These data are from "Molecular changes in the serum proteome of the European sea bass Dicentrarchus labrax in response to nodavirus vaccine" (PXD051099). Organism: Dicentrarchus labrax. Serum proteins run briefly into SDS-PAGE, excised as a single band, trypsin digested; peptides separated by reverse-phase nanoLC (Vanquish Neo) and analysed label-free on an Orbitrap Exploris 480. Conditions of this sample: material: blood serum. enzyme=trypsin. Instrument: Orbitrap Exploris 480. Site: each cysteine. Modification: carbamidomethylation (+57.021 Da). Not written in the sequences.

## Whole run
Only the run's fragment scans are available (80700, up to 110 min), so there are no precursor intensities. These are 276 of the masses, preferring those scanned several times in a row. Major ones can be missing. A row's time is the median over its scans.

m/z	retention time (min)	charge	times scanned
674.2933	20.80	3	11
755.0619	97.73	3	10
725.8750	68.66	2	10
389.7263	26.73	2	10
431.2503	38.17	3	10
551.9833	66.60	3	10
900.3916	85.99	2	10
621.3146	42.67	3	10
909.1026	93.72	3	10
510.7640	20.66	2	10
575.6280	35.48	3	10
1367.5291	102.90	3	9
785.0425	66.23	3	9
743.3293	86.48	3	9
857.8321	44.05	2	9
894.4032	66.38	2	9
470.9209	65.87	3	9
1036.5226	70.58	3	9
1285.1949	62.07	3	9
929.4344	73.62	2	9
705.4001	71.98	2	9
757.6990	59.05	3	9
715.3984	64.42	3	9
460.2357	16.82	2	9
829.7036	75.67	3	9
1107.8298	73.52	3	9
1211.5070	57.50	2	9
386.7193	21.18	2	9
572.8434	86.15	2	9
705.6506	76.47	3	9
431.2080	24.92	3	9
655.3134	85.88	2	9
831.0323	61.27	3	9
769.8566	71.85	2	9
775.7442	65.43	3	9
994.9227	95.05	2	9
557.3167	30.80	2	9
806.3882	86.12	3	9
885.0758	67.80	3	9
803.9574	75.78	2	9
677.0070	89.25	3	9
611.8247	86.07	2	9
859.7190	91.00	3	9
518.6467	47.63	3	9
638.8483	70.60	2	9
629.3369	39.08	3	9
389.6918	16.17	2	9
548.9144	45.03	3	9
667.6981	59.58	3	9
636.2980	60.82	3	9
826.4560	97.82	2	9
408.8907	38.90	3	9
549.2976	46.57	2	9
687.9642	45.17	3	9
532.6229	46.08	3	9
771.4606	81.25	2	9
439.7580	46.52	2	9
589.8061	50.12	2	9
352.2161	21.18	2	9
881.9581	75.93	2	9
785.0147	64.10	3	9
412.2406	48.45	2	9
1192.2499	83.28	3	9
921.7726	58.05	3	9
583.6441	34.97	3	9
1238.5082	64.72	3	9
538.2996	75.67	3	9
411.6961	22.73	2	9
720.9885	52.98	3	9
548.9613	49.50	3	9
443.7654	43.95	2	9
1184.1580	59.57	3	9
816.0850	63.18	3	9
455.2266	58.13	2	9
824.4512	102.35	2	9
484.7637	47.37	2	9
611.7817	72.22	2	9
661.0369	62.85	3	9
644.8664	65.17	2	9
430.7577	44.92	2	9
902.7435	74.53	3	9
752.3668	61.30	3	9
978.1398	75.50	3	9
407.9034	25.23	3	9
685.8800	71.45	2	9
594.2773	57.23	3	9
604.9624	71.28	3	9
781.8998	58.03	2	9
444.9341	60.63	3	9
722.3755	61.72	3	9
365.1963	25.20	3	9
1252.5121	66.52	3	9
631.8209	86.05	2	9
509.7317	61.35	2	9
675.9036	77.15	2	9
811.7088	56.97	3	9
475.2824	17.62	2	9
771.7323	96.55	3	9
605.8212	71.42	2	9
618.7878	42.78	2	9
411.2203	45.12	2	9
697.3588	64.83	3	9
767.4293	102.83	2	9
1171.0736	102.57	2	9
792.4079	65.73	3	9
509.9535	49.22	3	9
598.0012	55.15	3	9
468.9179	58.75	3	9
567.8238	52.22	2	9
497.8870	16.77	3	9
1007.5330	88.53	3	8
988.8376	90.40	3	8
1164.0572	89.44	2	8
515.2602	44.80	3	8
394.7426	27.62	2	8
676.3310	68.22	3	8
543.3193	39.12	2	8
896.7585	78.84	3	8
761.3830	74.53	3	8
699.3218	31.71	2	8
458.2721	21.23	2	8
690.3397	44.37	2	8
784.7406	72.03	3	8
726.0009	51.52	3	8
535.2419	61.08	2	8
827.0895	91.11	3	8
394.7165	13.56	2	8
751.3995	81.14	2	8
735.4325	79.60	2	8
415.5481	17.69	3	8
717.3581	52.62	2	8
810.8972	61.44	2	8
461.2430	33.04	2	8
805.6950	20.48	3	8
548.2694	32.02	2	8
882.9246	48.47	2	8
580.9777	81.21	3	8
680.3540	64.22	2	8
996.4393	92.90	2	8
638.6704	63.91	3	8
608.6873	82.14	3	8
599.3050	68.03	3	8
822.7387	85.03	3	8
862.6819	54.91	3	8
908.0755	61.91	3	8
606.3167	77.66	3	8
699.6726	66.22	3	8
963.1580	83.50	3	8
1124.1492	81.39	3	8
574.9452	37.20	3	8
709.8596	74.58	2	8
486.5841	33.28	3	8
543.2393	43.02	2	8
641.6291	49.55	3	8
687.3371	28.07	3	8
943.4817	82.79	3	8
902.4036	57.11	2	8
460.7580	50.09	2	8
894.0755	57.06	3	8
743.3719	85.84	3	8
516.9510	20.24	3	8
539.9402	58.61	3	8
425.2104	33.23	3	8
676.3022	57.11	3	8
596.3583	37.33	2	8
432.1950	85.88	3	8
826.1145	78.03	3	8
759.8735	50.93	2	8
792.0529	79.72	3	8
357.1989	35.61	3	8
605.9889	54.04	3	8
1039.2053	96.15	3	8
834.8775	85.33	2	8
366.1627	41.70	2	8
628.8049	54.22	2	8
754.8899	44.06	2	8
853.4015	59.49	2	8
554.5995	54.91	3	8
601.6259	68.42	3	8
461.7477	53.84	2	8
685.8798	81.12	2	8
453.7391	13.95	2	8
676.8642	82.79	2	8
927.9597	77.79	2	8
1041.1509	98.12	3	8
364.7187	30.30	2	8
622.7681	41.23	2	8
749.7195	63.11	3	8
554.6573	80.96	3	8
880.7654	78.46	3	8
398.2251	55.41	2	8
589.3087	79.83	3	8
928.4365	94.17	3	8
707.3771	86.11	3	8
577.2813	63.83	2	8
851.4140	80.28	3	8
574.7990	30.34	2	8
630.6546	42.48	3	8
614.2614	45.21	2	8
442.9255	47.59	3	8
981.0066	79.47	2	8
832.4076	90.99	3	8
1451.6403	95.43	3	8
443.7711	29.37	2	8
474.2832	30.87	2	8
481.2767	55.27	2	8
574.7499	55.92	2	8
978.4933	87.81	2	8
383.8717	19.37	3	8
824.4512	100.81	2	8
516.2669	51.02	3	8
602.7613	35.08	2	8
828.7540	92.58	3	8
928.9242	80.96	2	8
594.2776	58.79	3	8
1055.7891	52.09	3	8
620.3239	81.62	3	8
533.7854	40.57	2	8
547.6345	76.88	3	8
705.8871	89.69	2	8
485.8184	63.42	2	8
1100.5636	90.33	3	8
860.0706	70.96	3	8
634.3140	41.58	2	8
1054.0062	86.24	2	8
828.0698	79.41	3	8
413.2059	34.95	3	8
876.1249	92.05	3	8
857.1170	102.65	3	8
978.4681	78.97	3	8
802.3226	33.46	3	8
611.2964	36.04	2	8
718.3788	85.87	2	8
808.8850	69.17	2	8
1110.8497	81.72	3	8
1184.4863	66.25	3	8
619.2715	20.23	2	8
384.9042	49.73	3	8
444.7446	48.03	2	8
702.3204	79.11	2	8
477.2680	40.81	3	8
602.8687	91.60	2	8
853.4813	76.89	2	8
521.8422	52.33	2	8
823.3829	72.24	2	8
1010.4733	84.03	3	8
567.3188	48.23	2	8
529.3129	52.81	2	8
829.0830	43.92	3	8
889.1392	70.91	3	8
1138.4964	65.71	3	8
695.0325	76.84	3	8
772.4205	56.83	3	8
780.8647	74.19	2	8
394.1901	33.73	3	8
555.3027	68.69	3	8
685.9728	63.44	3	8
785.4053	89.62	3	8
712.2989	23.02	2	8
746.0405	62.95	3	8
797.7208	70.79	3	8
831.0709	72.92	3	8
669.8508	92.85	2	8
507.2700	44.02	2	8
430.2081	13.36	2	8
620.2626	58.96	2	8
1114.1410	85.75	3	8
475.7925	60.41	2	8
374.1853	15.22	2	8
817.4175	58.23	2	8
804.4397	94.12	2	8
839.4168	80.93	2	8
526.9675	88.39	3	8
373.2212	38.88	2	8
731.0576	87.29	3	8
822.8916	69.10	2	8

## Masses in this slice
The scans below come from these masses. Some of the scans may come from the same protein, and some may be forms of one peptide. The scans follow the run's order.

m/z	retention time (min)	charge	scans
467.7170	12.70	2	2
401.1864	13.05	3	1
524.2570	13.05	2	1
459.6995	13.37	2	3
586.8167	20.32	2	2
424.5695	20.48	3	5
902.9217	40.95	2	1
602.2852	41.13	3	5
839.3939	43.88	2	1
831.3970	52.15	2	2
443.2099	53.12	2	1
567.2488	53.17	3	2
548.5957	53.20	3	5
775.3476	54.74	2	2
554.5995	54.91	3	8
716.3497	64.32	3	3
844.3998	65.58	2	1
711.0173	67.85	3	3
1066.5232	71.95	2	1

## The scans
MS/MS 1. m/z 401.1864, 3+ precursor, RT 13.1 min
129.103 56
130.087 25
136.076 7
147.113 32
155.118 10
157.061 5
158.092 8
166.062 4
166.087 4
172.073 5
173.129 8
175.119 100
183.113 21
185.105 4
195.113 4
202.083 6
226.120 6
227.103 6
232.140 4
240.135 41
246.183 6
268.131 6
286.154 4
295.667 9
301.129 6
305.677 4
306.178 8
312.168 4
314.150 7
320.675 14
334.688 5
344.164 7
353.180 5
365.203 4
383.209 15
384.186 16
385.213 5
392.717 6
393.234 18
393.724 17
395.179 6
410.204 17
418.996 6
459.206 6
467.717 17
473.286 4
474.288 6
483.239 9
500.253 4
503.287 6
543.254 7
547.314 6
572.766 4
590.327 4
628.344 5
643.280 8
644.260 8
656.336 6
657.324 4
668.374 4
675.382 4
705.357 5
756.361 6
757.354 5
Fragment assignments: 147.113 -> y(1); 590.327 -> y(5); 295.667 -> y(5)^2; 705.357 -> y(6); 353.180 -> y(6)^2; 410.204 -> y(7)^2; 467.717 -> y(8)^2; 572.766 -> y(10)^2; 268.131 -> b(3); 129.103 -> y(1)-H2O; 130.087 -> y(1)-NH3; 459.206 -> y(8)-NH3^2; 240.135 -> a(3); 395.179 -> parent-H2O^3
Possible sequences:
1. GN(-nh3)IDNDDRTAK, about even, 55%
Source protein: Complement C3 (LOC127354389, A0A8C4HN87), if the peptide is right

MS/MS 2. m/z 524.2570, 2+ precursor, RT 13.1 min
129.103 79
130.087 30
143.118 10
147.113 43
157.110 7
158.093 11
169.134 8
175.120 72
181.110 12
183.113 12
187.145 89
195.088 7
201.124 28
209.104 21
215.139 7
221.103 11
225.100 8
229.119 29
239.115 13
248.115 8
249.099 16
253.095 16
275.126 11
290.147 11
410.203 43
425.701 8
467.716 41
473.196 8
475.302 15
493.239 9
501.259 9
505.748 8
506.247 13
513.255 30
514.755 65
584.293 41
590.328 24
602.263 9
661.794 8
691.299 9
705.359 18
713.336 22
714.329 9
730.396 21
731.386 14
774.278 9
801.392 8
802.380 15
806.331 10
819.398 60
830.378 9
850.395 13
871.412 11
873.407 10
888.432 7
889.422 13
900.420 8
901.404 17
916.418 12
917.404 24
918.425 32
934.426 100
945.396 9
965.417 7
Fragment assignments: 147.113 -> y(1); 475.302 -> y(4); 590.328 -> y(5); 705.359 -> y(6); 819.398 -> y(7); 410.203 -> y(7)^2; 934.426 -> y(8); 467.716 -> y(8)^2; 229.119 -> b(2); 901.404 -> b(8); 129.103 -> y(1)-H2O; 130.087 -> y(1)-NH3; 801.392 -> y(7)-H2O; 802.380 -> y(7)-NH3; 916.418 -> y(8)-H2O; 917.404 -> y(8)-NH3; 201.124 -> a(2); 873.407 -> a(8)
Possible sequences:
1. IDNDDRTAK, almost certain, 99%
Source protein: Complement C3 (LOC127354389, A0A8C4HN87)

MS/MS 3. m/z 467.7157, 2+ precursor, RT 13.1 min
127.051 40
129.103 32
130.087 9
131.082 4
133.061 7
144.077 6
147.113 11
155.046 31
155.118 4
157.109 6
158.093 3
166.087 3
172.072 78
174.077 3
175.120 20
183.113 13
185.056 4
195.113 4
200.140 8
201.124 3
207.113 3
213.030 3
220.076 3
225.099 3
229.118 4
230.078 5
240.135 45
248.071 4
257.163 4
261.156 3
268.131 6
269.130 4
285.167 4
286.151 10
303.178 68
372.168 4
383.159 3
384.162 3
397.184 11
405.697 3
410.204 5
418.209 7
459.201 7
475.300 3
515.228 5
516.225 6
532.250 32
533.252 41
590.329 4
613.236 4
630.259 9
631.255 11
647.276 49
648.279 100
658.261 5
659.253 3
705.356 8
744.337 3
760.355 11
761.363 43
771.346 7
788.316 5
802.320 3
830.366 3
Compared with scan 2, the neutral mass is about 113.08 Da lighter. Shared peaks include that scan's y(1), y(4), y(5), y(6) and y(7)^2. Moved by the same mass: scan 2's b(8) to 788.316 (b(7) here).
Fragment assignments: 147.113 -> y(1); 475.300 -> y(4); 590.329 -> y(5); 705.356 -> y(6); 410.204 -> y(7)^2; 230.078 -> b(2); 788.316 -> b(7); 129.103 -> y(1)-H2O; 130.087 -> y(1)-NH3; 200.140 -> y(2)-H2O; 201.124 -> y(2)-NH3; 459.201 -> parent-NH3^2
Possible sequences:
1. DNDDRTAK, more likely than not, 75%
Source protein: Complement C3 (LOC127354389, A0A8C4HN87), if the peptide is right

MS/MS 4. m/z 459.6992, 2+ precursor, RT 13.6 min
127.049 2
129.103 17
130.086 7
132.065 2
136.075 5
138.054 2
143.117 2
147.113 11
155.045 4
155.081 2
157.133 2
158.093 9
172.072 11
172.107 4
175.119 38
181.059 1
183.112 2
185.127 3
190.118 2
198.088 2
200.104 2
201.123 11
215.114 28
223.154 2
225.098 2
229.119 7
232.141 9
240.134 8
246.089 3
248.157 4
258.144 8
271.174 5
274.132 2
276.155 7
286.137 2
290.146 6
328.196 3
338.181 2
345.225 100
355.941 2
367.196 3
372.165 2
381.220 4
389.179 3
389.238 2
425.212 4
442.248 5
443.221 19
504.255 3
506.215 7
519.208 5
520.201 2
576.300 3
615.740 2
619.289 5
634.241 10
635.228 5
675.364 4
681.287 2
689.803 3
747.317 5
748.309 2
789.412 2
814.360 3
Fragment assignments: 175.119 -> y(1); 290.146 -> y(2); 519.208 -> y(4); 634.241 -> y(5); 747.317 -> y(6); 172.072 -> b(2); 158.093 -> y(1)-NH3; 155.045 -> b(2)-NH3
Possible sequences:
1. GNIDNDDR, almost certain, 98%
Source protein: Complement C3 (LOC127354389, A0A8C4HN87)

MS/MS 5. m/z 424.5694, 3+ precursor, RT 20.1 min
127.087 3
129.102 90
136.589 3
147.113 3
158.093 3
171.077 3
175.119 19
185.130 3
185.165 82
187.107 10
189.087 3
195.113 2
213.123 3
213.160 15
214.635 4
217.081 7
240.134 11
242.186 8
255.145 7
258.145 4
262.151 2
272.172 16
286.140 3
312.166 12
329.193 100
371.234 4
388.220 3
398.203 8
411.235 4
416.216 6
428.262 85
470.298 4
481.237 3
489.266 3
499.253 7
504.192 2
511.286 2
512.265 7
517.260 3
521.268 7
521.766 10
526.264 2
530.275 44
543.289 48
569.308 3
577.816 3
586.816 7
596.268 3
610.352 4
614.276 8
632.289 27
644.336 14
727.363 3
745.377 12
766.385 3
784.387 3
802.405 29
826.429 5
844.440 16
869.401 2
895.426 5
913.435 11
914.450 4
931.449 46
Fragment assignments: 175.119 -> y(1); 272.172 -> y(2); 136.589 -> y(2)^2; 329.193 -> y(3); 428.262 -> y(4); 214.635 -> y(4)^2; 543.289 -> y(5); 644.336 -> y(6); 802.405 -> y(8); 931.449 -> y(9); 530.275 -> y(10)^2; 586.816 -> y(11)^2; 213.160 -> b(2); 470.298 -> b(4); 844.440 -> b(8); 158.093 -> y(1)-NH3; 255.145 -> y(2)-NH3; 312.166 -> y(3)-NH3; 411.235 -> y(4)-NH3; 526.264 -> y(5)-NH3; 784.387 -> y(8)-H2O; 913.435 -> y(9)-H2O; 521.268 -> y(10)-H2O^2; 521.766 -> y(10)-NH3^2; 577.816 -> y(11)-H2O^2; 610.352 -> b(6)-H2O; 826.429 -> b(8)-H2O; 185.165 -> a(2); 189.087 -> internal TD-CO; 217.081 -> internal TD; 240.134 -> internal KE-H2O; 242.186 -> internal IK; 258.145 -> internal KE; 416.216 -> internal KEGT
Possible sequences:
1. VIKEGTTDVGPR, almost certain, 99%
Source protein: Complement C3 (LOC127354389, A0A8C4HN87)

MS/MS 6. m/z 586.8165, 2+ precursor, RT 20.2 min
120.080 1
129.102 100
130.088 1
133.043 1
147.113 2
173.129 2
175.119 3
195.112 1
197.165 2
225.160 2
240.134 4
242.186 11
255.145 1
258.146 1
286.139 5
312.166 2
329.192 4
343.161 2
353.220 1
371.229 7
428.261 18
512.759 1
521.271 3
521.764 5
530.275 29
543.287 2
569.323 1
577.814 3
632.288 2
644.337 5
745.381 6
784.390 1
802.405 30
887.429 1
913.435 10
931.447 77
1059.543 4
Compared with scan 5, this peptide measures about 99.07 Da lighter. Shared peaks include scan 5's y(1), y(3), y(4), y(5), y(6), y(8), y(9) and y(10)^2. Moved by the same mass: scan 5's b(4) to 371.229 (b(3) here).
Fragment assignments: 175.119 -> y(1); 329.192 -> y(3); 428.261 -> y(4); 543.287 -> y(5); 644.337 -> y(6); 802.405 -> y(8); 931.447 -> y(9); 1059.543 -> y(10); 530.275 -> y(10)^2; 242.186 -> b(2); 371.229 -> b(3); 255.145 -> y(2)-NH3; 312.166 -> y(3)-NH3; 784.390 -> y(8)-H2O; 913.435 -> y(9)-H2O; 521.271 -> y(10)-H2O^2; 521.764 -> y(10)-NH3^2; 225.160 -> b(2)-NH3; 353.220 -> b(3)-H2O; 577.814 -> parent-H2O^2; 240.134 -> internal KE-H2O; 258.146 -> internal KE
Possible sequences:
1. IKEGTTDVGPR, almost certain, 99%
Source protein: Complement C3 (LOC127354389, A0A8C4HN87)

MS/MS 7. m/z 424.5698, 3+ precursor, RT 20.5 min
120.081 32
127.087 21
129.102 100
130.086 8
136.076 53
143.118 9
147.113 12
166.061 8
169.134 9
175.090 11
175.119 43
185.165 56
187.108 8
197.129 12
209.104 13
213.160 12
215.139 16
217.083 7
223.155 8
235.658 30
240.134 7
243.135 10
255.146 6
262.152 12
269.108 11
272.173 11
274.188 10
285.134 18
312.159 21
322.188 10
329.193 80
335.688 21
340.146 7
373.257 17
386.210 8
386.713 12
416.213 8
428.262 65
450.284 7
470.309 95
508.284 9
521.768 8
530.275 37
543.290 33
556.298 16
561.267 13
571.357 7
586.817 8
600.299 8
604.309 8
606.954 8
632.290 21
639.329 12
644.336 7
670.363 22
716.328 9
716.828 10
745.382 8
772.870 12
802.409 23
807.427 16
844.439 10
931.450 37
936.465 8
The same precursor as scan 5 and at about the same time. The peaks in common include that scan's y(3), y(4), y(5), y(6), y(8), y(9), y(10)^2 and y(11)^2.
Fragment assignments: 175.119 -> y(1); 272.173 -> y(2); 329.193 -> y(3); 428.262 -> y(4); 543.290 -> y(5); 644.336 -> y(6); 745.382 -> y(7); 802.409 -> y(8); 931.450 -> y(9); 530.275 -> y(10)^2; 586.817 -> y(11)^2; 213.160 -> b(2); 844.439 -> b(8); 255.146 -> y(2)-NH3; 521.768 -> y(10)-NH3^2; 185.165 -> a(2); 416.213 -> internal KEGT
Possible sequences:
1. VIKEGTTDVGPR, almost certain, 99%
Source protein: Complement C3 (LOC127354389, A0A8C4HN87)

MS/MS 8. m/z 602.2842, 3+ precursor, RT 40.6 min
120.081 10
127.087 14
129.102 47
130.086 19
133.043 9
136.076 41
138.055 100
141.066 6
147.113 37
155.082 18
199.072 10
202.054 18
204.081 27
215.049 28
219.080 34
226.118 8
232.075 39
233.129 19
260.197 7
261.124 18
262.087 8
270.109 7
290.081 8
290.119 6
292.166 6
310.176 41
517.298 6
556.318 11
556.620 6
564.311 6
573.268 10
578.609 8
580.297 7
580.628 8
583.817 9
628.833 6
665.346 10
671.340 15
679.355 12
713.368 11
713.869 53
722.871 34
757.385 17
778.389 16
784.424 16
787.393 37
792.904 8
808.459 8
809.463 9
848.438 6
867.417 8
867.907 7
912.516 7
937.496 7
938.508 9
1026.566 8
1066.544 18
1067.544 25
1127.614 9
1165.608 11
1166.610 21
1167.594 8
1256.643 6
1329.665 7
Fragment assignments: 147.113 -> y(1); 310.176 -> y(2); 556.318 -> y(4); 671.340 -> y(5); 784.424 -> y(6); 912.516 -> y(7); 1026.566 -> y(8); 1127.614 -> y(9); 564.311 -> y(9)^2; 1256.643 -> y(10); 628.833 -> y(10)^2; 679.355 -> y(11)^2; 722.871 -> y(12)^2; 787.393 -> y(13)^2; 867.417 -> y(14)^2; 578.609 -> y(14)^3; 232.075 -> b(2); 129.102 -> y(1)-H2O; 130.086 -> y(1)-NH3; 292.166 -> y(2)-H2O; 713.869 -> y(12)-H2O^2; 778.389 -> y(13)-H2O^2; 204.081 -> a(2); 262.087 -> internal CE-CO; 290.081 -> internal CE; 120.081 -> imm F; 133.043 -> imm C(cam); 136.076 -> imm Y
Possible sequences:
1. ACESTETNKIDFVYK, almost certain, 99%
Source protein: Complement C3 (LOC127354389, A0A8C4HN87)
Probably mixed in: AM(ox)ASPYVEEYKEQLK/3 at m/z 601.29, with 219.080 -> b(2); 260.197 -> y(2); 290.119 -> b(3); 517.298 -> y(4); 808.459 -> y(6); 937.496 -> y(7); 1066.544 -> y(8); 1165.608 -> y(9)

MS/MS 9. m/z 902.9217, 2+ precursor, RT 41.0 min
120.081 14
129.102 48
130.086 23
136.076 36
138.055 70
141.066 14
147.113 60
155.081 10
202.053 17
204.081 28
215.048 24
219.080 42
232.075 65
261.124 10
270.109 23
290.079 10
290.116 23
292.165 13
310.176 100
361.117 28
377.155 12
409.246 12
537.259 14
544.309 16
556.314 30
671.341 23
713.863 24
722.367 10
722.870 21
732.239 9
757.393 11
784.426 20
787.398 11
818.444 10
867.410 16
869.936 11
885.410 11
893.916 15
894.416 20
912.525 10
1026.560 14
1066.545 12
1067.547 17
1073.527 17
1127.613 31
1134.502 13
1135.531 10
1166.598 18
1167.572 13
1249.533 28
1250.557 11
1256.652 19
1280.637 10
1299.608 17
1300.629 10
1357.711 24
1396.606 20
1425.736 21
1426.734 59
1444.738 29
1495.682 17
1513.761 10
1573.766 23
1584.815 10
The same neutral mass as scan 8, in a different charge state and at about the same time. Recurring here: scan 8's y(6), y(7), y(8), y(9), y(10), y(12)^2, y(13)^2 and y(14)^2.
Fragment assignments: 147.113 -> y(1); 310.176 -> y(2); 409.246 -> y(3); 556.314 -> y(4); 671.341 -> y(5); 784.426 -> y(6); 912.525 -> y(7); 1026.560 -> y(8); 1127.613 -> y(9); 1256.652 -> y(10); 1357.711 -> y(11); 1444.738 -> y(12); 722.870 -> y(12)^2; 1573.766 -> y(13); 787.398 -> y(13)^2; 867.410 -> y(14)^2; 232.075 -> b(2); 361.117 -> b(3); 1134.502 -> b(10); 1249.533 -> b(11); 1396.606 -> b(12); 1495.682 -> b(13); 129.102 -> y(1)-H2O; 130.086 -> y(1)-NH3; 292.165 -> y(2)-H2O; 1426.734 -> y(12)-H2O; 713.863 -> y(12)-H2O^2; 204.081 -> a(2); 893.916 -> parent-H2O^2; 894.416 -> parent-NH3^2; 290.079 -> internal CE; 120.081 -> imm F; 136.076 -> imm Y
Possible sequences:
1. ACESTETNKIDFVYK, almost certain, 99%
Source protein: Complement C3 (LOC127354389, A0A8C4HN87)

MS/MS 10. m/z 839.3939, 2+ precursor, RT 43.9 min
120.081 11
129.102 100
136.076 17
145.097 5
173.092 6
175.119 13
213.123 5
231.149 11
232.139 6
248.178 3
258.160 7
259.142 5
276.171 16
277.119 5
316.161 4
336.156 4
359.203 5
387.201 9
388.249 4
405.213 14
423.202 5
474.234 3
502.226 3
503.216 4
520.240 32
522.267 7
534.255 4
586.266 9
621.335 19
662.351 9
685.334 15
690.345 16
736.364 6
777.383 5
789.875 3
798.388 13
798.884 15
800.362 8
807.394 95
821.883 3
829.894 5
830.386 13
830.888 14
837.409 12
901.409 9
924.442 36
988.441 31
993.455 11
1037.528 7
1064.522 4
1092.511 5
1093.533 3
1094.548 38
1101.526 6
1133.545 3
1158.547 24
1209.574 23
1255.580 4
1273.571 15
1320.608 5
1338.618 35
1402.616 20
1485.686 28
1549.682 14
Fragment assignments: 175.119 -> y(1); 423.202 -> y(3); 586.266 -> y(4); 685.334 -> y(5); 800.362 -> y(6); 901.409 -> y(7); 988.441 -> y(8); 1101.526 -> y(9); 1158.547 -> y(10); 1273.571 -> y(11); 1402.616 -> y(12); 1549.682 -> y(13); 276.171 -> b(2); 405.213 -> b(3); 520.240 -> b(4); 690.345 -> b(6); 777.383 -> b(7); 993.455 -> b(9); 1092.511 -> b(10); 1255.580 -> b(11); 359.203 -> y(3)-CH4SO; 522.267 -> y(4)-CH4SO; 621.335 -> y(5)-CH4SO; 736.364 -> y(6)-CH4SO; 837.409 -> y(7)-CH4SO; 924.442 -> y(8)-CH4SO; 1037.528 -> y(9)-CH4SO; 1094.548 -> y(10)-CH4SO; 1209.574 -> y(11)-CH4SO; 1485.686 -> y(13)-CH4SO; 258.160 -> b(2)-H2O; 259.142 -> b(2)-NH3; 387.201 -> b(3)-H2O; 502.226 -> b(4)-H2O; 503.216 -> b(4)-NH3; 1338.618 -> b(12)-H2O; 248.178 -> a(2); 662.351 -> a(6); 1064.522 -> a(10); 807.394 -> parent-CH4SO^2; 830.386 -> parent-H2O^2; 830.888 -> parent-NH3^2; 277.119 -> internal FE; 120.081 -> imm F; 136.076 -> imm Y
Possible sequences:
1. KFEDGLSTDVYTM(ox)R, almost certain, 99%
Source protein: Complement C3 (LOC127354389, A0A8C4HN87)

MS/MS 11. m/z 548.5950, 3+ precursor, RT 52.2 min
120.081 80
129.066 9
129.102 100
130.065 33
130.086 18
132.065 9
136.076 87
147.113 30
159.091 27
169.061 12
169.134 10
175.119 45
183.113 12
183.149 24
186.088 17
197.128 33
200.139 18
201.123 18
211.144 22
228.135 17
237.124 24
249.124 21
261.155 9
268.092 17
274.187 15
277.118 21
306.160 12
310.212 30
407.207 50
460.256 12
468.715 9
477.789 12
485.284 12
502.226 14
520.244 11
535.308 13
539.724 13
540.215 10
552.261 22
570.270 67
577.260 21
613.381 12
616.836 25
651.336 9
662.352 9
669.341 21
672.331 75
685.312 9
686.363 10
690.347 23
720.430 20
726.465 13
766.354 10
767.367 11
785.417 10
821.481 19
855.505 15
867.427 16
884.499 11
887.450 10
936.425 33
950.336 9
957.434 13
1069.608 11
Fragment assignments: no assignments
Possible sequences: unassigned

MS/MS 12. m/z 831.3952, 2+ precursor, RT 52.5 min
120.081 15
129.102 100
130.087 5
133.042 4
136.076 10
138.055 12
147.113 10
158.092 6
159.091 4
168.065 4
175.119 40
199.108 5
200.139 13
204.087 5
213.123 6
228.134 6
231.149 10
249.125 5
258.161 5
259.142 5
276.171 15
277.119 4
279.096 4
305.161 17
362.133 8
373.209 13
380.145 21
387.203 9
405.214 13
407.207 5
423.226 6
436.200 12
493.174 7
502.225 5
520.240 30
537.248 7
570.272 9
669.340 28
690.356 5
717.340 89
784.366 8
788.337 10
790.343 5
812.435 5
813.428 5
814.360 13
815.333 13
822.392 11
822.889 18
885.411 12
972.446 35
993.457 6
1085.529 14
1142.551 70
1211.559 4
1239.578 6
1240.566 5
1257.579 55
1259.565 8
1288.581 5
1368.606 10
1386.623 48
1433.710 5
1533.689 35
Against scan 10, the neutral mass is about 16.00 Da lighter. Shared peaks include that scan's b(2), b(3), b(4), b(9) and y(1). Shifted by that mass: that scan's y(3) to 407.207, y(4) to 570.272, y(5) to 669.340, y(6) to 784.366, y(7) to 885.411.
Fragment assignments: 175.119 -> y(1); 407.207 -> y(3); 570.272 -> y(4); 669.340 -> y(5); 784.366 -> y(6); 885.411 -> y(7); 972.446 -> y(8); 1085.529 -> y(9); 1142.551 -> y(10); 1257.579 -> y(11); 1386.623 -> y(12); 1533.689 -> y(13); 276.171 -> b(2); 405.214 -> b(3); 520.240 -> b(4); 993.457 -> b(9); 158.092 -> y(1)-NH3; 1239.578 -> y(11)-H2O; 1368.606 -> y(12)-H2O; 258.161 -> b(2)-H2O; 259.142 -> b(2)-NH3; 387.203 -> b(3)-H2O; 502.225 -> b(4)-H2O; 822.392 -> parent-H2O^2; 822.889 -> parent-NH3^2; 249.125 -> internal FE-CO; 277.119 -> internal FE; 120.081 -> imm F; 136.076 -> imm Y
Possible sequences:
1. KFEDGLSTDVYTMR, almost certain, 99%
Source protein: Complement C3 (LOC127354389, A0A8C4HN87)

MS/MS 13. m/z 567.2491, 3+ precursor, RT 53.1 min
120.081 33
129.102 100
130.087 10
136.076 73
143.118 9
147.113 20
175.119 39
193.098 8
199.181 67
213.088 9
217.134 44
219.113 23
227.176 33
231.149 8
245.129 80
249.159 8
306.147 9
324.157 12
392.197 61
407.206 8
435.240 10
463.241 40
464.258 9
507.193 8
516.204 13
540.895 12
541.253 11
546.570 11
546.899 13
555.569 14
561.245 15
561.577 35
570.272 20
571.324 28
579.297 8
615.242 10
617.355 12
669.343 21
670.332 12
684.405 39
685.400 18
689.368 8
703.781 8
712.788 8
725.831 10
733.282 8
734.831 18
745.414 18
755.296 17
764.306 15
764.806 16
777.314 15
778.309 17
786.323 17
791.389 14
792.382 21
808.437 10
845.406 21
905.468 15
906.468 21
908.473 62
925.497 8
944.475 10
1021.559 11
Fragment assignments: 175.119 -> y(1); 407.206 -> y(3); 570.272 -> y(4); 669.343 -> y(5); 712.788 -> y(12)^2; 786.323 -> y(13)^2; 516.204 -> b(9)^2; 703.781 -> y(12)-H2O^2; 777.314 -> y(13)-H2O^2; 507.193 -> b(9)-H2O^2; 561.245 -> parent-H2O^3; 561.577 -> parent-NH3^3; 120.081 -> imm F; 136.076 -> imm Y
Possible sequences:
1. KFEDGLSTDVYTMR and a calcium ion in place of two protons (+37.947 Da), position not fixed by the fragments, about even, 40%
Source protein: Complement C3 (LOC127354389, A0A8C4HN87), if the peptide is right

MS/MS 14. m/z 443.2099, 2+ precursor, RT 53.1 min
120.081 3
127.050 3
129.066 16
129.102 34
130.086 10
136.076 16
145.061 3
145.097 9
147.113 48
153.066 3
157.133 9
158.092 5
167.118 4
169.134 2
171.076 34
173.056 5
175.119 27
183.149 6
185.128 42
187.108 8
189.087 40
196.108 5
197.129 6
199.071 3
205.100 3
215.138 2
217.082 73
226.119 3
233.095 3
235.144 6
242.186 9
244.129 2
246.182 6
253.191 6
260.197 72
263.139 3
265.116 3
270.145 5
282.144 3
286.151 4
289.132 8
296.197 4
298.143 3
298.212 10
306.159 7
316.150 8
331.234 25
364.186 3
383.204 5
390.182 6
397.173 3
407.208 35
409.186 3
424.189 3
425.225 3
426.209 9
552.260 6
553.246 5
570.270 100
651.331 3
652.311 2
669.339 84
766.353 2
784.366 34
Against scan 12, the neutral mass is about 776.37 Da lighter. Recurring here: scan 12's y(1), y(3), y(4), y(5) and y(6). Shifted by that mass: that scan's b(9) to 217.082 (b(2) here).
Fragment assignments: 175.119 -> y(1); 306.159 -> y(2); 407.208 -> y(3); 570.270 -> y(4); 669.339 -> y(5); 784.366 -> y(6); 217.082 -> b(2); 316.150 -> b(3); 158.092 -> y(1)-NH3; 289.132 -> y(2)-NH3; 390.182 -> y(3)-NH3; 552.260 -> y(4)-H2O; 553.246 -> y(4)-NH3; 651.331 -> y(5)-H2O; 652.311 -> y(5)-NH3; 766.353 -> y(6)-H2O; 199.071 -> b(2)-H2O; 298.143 -> b(3)-H2O; 189.087 -> a(2); 205.100 -> internal TM-CO; 233.095 -> internal TM; 235.144 -> internal VY-CO; 263.139 -> internal VY; 265.116 -> internal YT; 364.186 -> internal VYT; 136.076 -> imm Y
Possible sequences:
1. TDVYTMR, almost certain, 99%
Source protein: Complement C3 (LOC127354389, A0A8C4HN87)

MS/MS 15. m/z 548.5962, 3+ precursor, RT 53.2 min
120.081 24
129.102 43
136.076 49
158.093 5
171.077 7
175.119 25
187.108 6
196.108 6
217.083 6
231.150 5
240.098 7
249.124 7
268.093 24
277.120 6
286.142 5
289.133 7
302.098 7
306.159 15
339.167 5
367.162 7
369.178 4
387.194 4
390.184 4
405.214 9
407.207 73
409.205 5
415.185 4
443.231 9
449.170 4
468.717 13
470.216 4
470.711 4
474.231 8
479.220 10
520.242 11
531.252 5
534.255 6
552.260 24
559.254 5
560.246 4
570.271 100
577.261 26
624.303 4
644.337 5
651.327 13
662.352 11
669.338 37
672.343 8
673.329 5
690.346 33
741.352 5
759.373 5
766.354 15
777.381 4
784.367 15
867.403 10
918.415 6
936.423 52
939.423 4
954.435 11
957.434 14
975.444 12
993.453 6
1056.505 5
Against scan 12, the neutral mass is about 18.01 Da lighter. The peaks in common include scan 12's b(3), b(4), y(1), y(3), y(4), y(5) and y(6). Moved by the same mass: scan 12's b(9) to 975.444, y(7) to 867.403, y(8) to 954.435.
Fragment assignments: 175.119 -> y(1); 306.159 -> y(2); 407.207 -> y(3); 570.271 -> y(4); 669.338 -> y(5); 784.367 -> y(6); 867.403 -> y(7); 954.435 -> y(8); 405.214 -> b(3); 520.242 -> b(4); 577.261 -> b(5); 289.133 -> b(5)^2; 690.346 -> b(6); 777.381 -> b(7); 975.444 -> b(9); 158.093 -> y(1)-NH3; 390.184 -> y(3)-NH3; 552.260 -> y(4)-H2O; 651.327 -> y(5)-H2O; 766.354 -> y(6)-H2O; 936.423 -> y(8)-H2O; 468.717 -> y(8)-H2O^2; 559.254 -> b(5)-H2O; 759.373 -> b(7)-H2O; 957.434 -> b(9)-H2O; 479.220 -> b(9)-H2O^2; 1056.505 -> b(10)-H2O; 662.352 -> a(6); 171.077 -> internal ST(-h2o); 249.124 -> internal FE-CO; 277.120 -> internal FE; 286.142 -> internal DGL; 302.098 -> internal EDG; 415.185 -> internal EDGL; 449.170 -> internal FEDG; 120.081 -> imm F; 136.076 -> imm Y
Possible sequences:
1. KFEDGLST(-h2o)DVYTMR, about even, 60%
2. KFEDGLSTD(-h2o)VYTMR, less likely, 20%
3. KFEDGLS(-h2o)TDVYTMR, less likely, 5%
Source protein: Complement C3 (LOC127354389, A0A8C4HN87)

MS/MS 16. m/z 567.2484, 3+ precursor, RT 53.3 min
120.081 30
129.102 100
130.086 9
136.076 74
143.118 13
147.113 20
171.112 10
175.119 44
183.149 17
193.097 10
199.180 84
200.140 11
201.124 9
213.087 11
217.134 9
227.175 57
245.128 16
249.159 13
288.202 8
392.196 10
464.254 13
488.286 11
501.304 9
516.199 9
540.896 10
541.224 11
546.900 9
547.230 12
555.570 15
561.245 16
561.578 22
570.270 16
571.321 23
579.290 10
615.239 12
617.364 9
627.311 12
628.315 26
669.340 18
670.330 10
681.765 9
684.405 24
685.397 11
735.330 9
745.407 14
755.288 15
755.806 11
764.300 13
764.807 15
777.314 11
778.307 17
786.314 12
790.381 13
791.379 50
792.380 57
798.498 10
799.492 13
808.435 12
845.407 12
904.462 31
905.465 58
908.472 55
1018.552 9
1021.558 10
Fragment assignments: 175.119 -> y(1); 570.270 -> y(4); 669.340 -> y(5); 786.314 -> y(13)^2; 516.199 -> b(9)^2; 777.314 -> y(13)-H2O^2; 561.245 -> parent-H2O^3; 561.578 -> parent-NH3^3; 120.081 -> imm F; 136.076 -> imm Y
Possible sequences:
1. KFEDGLSTDVYTMR with a calcium ion in place of two protons (+37.947 Da); the site is not settled, about even, 40%
Source protein: Complement C3 (LOC127354389, A0A8C4HN87), if the peptide is right

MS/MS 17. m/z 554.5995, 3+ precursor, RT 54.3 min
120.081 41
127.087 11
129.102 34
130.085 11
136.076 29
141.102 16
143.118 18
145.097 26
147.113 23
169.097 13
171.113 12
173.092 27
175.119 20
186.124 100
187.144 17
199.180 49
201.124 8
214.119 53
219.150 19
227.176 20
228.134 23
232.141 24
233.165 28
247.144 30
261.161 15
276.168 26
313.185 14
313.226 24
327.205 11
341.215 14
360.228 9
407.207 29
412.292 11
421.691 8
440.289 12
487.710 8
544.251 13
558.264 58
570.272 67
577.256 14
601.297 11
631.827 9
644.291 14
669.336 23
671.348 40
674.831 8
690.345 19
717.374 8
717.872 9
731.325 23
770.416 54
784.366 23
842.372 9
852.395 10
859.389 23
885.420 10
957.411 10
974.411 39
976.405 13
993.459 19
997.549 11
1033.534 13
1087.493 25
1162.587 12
Same neutral mass as scan 12, in a different charge state, but 2 min later. Recurring here: that scan's b(2), b(9), y(1), y(3), y(4), y(5), y(6) and y(7).
Fragment assignments: 175.119 -> y(1); 407.207 -> y(3); 570.272 -> y(4); 669.336 -> y(5); 784.366 -> y(6); 885.420 -> y(7); 276.168 -> b(2); 577.256 -> b(5); 690.345 -> b(6); 993.459 -> b(9); 120.081 -> imm F; 136.076 -> imm Y
Possible sequences:
1. KFEDGLSTDVYTMR, almost certain, 99%
Source protein: Complement C3 (LOC127354389, A0A8C4HN87)
Probably mixed in: NVVFIIDQSGSMHGR/3 at m/z 553.95, with 214.119 -> b(2); 232.141 -> y(2); 313.185 -> b(3); 644.291 -> y(6); 731.325 -> y(7); 859.389 -> y(8); 974.411 -> y(9); 1087.493 -> y(10)

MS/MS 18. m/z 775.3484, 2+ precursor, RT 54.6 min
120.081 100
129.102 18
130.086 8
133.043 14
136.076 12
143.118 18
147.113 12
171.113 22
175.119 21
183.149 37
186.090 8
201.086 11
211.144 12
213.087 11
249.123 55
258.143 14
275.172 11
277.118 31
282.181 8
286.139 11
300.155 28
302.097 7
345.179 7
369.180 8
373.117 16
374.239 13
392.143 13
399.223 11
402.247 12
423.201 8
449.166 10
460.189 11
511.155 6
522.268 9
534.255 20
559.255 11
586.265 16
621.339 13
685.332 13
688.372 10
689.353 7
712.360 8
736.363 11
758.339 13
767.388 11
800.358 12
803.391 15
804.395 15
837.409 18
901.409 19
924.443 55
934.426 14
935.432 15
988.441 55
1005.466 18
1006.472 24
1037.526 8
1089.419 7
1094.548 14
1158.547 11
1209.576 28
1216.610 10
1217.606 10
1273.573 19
Against scan 10, this peptide measures about 128.09 Da lighter. Recurring here: scan 10's y(3), y(4), y(5), y(6), y(7), y(8), y(10) and y(11). Moved by the same mass: scan 10's b(3) to 277.118 (b(2) here), b(4) to 392.143 (b(3) here).
Fragment assignments: 175.119 -> y(1); 423.201 -> y(3); 586.265 -> y(4); 685.332 -> y(5); 800.358 -> y(6); 901.409 -> y(7); 988.441 -> y(8); 1158.547 -> y(10); 1273.573 -> y(11); 277.118 -> b(2); 392.143 -> b(3); 449.166 -> b(4); 522.268 -> y(4)-CH4SO; 621.339 -> y(5)-CH4SO; 736.363 -> y(6)-CH4SO; 837.409 -> y(7)-CH4SO; 924.443 -> y(8)-CH4SO; 1037.526 -> y(9)-CH4SO; 1094.548 -> y(10)-CH4SO; 1209.576 -> y(11)-CH4SO; 249.123 -> a(2); 258.143 -> internal GLS; 286.139 -> internal DGL; 302.097 -> internal EDG; 120.081 -> imm F; 136.076 -> imm Y
Possible sequences:
1. FEDGLSTDVYTM(ox)R, almost certain, 99%
Source protein: Complement C3 (LOC127354389, A0A8C4HN87)
Probably mixed in: VAEVCPDCSSPIAMDNAEVQK/3 at m/z 774.01, with 147.113 -> y(1); 171.113 -> b(2); 275.172 -> y(2); 300.155 -> b(3); 374.239 -> y(3); 399.223 -> b(4); 559.255 -> b(5); 803.391 -> y(7); 934.426 -> y(8); 1005.466 -> y(9)

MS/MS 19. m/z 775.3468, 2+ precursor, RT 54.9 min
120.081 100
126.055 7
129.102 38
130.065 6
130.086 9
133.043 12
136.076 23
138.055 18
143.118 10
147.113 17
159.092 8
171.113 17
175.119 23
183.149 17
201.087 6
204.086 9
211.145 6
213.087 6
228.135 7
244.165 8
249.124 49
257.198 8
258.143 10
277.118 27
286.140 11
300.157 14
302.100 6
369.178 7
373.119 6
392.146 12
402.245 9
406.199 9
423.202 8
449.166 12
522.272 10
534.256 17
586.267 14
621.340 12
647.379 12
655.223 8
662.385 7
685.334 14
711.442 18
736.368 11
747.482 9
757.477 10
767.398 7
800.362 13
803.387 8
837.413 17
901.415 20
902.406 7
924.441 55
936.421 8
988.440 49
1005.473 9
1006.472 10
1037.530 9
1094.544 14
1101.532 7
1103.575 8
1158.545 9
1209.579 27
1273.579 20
Same precursor as scan 18 and at about the same time. The peaks in common include that scan's y(3), y(4), y(5), y(6), y(7), y(8), y(10) and y(11).
Fragment assignments: 175.119 -> y(1); 423.202 -> y(3); 586.267 -> y(4); 685.334 -> y(5); 800.362 -> y(6); 901.415 -> y(7); 988.440 -> y(8); 1101.532 -> y(9); 1158.545 -> y(10); 1273.579 -> y(11); 277.118 -> b(2); 392.146 -> b(3); 449.166 -> b(4); 621.340 -> y(5)-CH4SO; 736.368 -> y(6)-CH4SO; 837.413 -> y(7)-CH4SO; 924.441 -> y(8)-CH4SO; 1037.530 -> y(9)-CH4SO; 1094.544 -> y(10)-CH4SO; 1209.579 -> y(11)-CH4SO; 249.124 -> a(2); 143.118 -> internal GL-CO; 171.113 -> internal GL; 258.143 -> internal GLS; 286.140 -> internal DGL; 302.100 -> internal EDG; 120.081 -> imm F; 136.076 -> imm Y
Possible sequences:
1. FEDGLSTDVYTM(ox)R, almost certain, 99%
Source protein: Complement C3 (LOC127354389, A0A8C4HN87)

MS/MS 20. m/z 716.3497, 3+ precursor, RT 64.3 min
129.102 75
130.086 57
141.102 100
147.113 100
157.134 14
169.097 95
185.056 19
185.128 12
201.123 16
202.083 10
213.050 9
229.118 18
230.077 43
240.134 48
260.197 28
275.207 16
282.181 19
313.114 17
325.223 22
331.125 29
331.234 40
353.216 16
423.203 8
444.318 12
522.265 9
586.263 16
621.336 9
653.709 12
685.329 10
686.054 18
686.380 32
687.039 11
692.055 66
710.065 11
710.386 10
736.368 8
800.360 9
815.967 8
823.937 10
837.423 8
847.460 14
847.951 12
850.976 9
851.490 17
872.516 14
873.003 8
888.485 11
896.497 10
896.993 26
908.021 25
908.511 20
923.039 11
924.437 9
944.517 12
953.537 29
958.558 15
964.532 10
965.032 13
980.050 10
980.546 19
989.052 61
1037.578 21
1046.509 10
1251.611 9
Relative to scan 10, this peptide measures about 469.25 Da heavier. Recurring here: scan 10's y(3), y(4), y(5) and y(6).
Fragment assignments: 423.203 -> y(3); 586.263 -> y(4); 685.329 -> y(5); 800.360 -> y(6); 229.118 -> b(2); 1046.509 -> b(9); 522.265 -> y(4)-CH4SO; 621.336 -> y(5)-CH4SO; 924.437 -> y(8)-CH4SO; 201.123 -> a(2)
Possible sequences:
1. VELQKFEDGLSTDVYTM(ox)R, highly likely, 90%
Source protein: Complement C3 (LOC127354389, A0A8C4HN87)

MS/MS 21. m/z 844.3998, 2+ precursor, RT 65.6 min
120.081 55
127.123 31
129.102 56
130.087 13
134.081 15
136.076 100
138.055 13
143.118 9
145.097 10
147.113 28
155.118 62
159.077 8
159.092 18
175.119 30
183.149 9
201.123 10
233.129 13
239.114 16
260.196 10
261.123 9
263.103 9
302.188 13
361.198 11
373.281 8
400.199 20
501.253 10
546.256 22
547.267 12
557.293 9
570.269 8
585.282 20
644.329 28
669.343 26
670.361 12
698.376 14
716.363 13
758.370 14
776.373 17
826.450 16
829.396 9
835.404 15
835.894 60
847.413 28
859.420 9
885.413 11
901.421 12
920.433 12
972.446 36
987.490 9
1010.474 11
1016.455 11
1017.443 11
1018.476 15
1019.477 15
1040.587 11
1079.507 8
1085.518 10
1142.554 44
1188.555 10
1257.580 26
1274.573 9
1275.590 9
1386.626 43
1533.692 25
Relative to scan 17, this peptide measures about 26.01 Da heavier. Recurring here: that scan's y(1), y(4), y(5) and y(7). Moved by the same mass: scan 17's b(6) to 716.363, b(9) to 1019.477.
Fragment assignments: 175.119 -> y(1); 570.269 -> y(4); 669.343 -> y(5); 885.413 -> y(7); 972.446 -> y(8); 1142.554 -> y(10); 1257.580 -> y(11); 1386.626 -> y(12); 1533.692 -> y(13); 155.118 -> b(1); 302.188 -> b(2); 546.256 -> b(4); 716.363 -> b(6); 1019.477 -> b(9); 127.123 -> a(1); 835.404 -> parent-H2O^2; 835.894 -> parent-NH3^2; 201.123 -> internal LS; 120.081 -> imm F; 136.076 -> imm Y
Possible sequences:
1. (+26)-KFEDGLSTDVYTMR, highly likely, 85%
Source protein: Complement C3 (LOC127354389, A0A8C4HN87)

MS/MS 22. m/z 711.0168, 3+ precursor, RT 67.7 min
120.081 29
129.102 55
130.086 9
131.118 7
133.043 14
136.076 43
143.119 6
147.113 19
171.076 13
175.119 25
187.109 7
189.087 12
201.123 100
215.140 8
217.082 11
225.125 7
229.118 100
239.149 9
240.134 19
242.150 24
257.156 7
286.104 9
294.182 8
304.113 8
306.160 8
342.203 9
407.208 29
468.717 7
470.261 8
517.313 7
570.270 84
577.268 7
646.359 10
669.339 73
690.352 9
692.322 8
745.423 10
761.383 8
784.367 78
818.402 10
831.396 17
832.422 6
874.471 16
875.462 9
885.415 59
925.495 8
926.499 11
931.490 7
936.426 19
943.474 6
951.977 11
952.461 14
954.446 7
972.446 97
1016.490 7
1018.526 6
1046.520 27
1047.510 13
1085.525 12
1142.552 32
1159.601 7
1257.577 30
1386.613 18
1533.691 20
Compared with scan 20, the neutral mass is about 16.00 Da lighter. Shared peaks include scan 20's b(2) and b(9). Moved by the same mass: that scan's y(3) to 407.208, y(4) to 570.270, y(5) to 669.339, y(6) to 784.367.
Fragment assignments: 175.119 -> y(1); 306.160 -> y(2); 407.208 -> y(3); 570.270 -> y(4); 669.339 -> y(5); 784.367 -> y(6); 885.415 -> y(7); 972.446 -> y(8); 1085.525 -> y(9); 1142.552 -> y(10); 1257.577 -> y(11); 1386.613 -> y(12); 1533.691 -> y(13); 831.396 -> y(14)^2; 951.977 -> y(16)^2; 1016.490 -> y(17)^2; 229.118 -> b(2); 342.203 -> b(3); 470.261 -> b(4); 745.423 -> b(6); 874.471 -> b(7); 1046.520 -> b(9); 1159.601 -> b(10); 201.123 -> a(2); 1018.526 -> a(9); 171.076 -> internal ST-H2O; 189.087 -> internal ST; 217.082 -> internal TD; 242.150 -> internal LQ; 286.104 -> internal STD-H2O; 304.113 -> internal STD; 517.313 -> internal LQKF; 120.081 -> imm F; 136.076 -> imm Y
Possible sequences:
1. VELQKFEDGLSTDVYTMR, almost certain, 99%
Source protein: Complement C3 (LOC127354389, A0A8C4HN87)

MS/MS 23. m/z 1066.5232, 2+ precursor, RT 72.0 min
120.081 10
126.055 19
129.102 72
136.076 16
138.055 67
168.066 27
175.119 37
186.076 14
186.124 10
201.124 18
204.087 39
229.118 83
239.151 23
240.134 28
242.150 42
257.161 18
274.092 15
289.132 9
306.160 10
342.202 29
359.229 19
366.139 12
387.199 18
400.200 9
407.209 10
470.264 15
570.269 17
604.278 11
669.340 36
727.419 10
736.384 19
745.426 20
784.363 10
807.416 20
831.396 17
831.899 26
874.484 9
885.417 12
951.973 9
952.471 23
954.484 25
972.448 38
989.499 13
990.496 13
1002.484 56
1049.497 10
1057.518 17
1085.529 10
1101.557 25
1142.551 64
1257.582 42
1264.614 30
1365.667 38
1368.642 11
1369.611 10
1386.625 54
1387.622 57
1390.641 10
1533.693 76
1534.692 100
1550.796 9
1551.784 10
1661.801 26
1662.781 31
Fragment assignments: 175.119 -> y(1); 306.160 -> y(2); 407.209 -> y(3); 570.269 -> y(4); 669.340 -> y(5); 784.363 -> y(6); 885.417 -> y(7); 972.448 -> y(8); 1085.529 -> y(9); 1142.551 -> y(10); 1257.582 -> y(11); 1386.625 -> y(12); 1533.693 -> y(13); 1661.801 -> y(14); 831.396 -> y(14)^2; 951.973 -> y(16)^2; 229.118 -> b(2); 342.202 -> b(3); 470.264 -> b(4); 745.426 -> b(6); 989.499 -> b(8); 289.132 -> y(2)-NH3; 1369.611 -> y(12)-NH3; 727.419 -> b(6)-H2O; 201.124 -> a(2); 1057.518 -> parent-NH3^2; 242.150 -> internal LQ; 257.161 -> internal QK; 120.081 -> imm F; 136.076 -> imm Y; 831.899 -> y(14)^2 M+1; 952.471 -> y(16)^2 M+1; 990.496 -> b(8) M+1; 1387.622 -> y(12) M+1; 1534.692 -> y(13) M+1
Possible sequences:
1. VELQKFEDGLSTDVYTMR picked at isotope +1, almost certain, 99%
Source protein: Complement C3 (LOC127354389, A0A8C4HN87)

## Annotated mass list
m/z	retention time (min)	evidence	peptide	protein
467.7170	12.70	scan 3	DNDDRTAK (uncertain)	Complement C3 (A0A8C4HN87), if the peptide is right
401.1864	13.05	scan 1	GN(-nh3)IDNDDRTAK (uncertain)	Complement C3 (A0A8C4HN87), if the peptide is right
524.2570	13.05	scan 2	IDNDDRTAK	Complement C3 (A0A8C4HN87)
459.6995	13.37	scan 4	GNIDNDDR	Complement C3 (A0A8C4HN87)
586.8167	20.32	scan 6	IKEGTTDVGPR	Complement C3 (A0A8C4HN87)
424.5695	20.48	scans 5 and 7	VIKEGTTDVGPR	Complement C3 (A0A8C4HN87)
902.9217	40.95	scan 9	ACESTETNKIDFVYK	Complement C3 (A0A8C4HN87)
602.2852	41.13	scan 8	ACESTETNKIDFVYK	Complement C3 (A0A8C4HN87)
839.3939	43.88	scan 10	KFEDGLSTDVYTM(ox)R	Complement C3 (A0A8C4HN87)
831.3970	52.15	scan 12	KFEDGLSTDVYTMR	Complement C3 (A0A8C4HN87)
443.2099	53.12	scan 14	TDVYTMR	Complement C3 (A0A8C4HN87)
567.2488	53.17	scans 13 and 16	KFEDGLSTDVYTMR and a calcium ion in place of two protons (+37.947 Da), position not fixed by the fragments (only a guess)	Complement C3 (A0A8C4HN87), if the peptide is right
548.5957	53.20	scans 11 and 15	KFEDGLST(-h2o)DVYTMR (site uncertain)	Complement C3 (A0A8C4HN87)
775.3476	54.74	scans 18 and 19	FEDGLSTDVYTM(ox)R	Complement C3 (A0A8C4HN87)
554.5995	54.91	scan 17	KFEDGLSTDVYTMR	Complement C3 (A0A8C4HN87)
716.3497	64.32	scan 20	VELQKFEDGLSTDVYTM(ox)R	Complement C3 (A0A8C4HN87)
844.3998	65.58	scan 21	(+26)-KFEDGLSTDVYTMR	Complement C3 (A0A8C4HN87)
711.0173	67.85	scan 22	VELQKFEDGLSTDVYTMR	Complement C3 (A0A8C4HN87)
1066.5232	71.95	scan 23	VELQKFEDGLSTDVYTMR picked at isotope +1	Complement C3 (A0A8C4HN87)

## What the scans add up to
- Scans 2, 4, 5, 6, 7, 8, 9, 10, 12, 14, 15, 17, 18, 19, 20, 21, 22 and 23: 9 peptides of Complement C3 (LOC127354389, A0A8C4HN87). These scans cover residues 1496-1539 and 1543-1554 of its 1641 residues. Scans 1, 3, 13 and 16 may belong here too.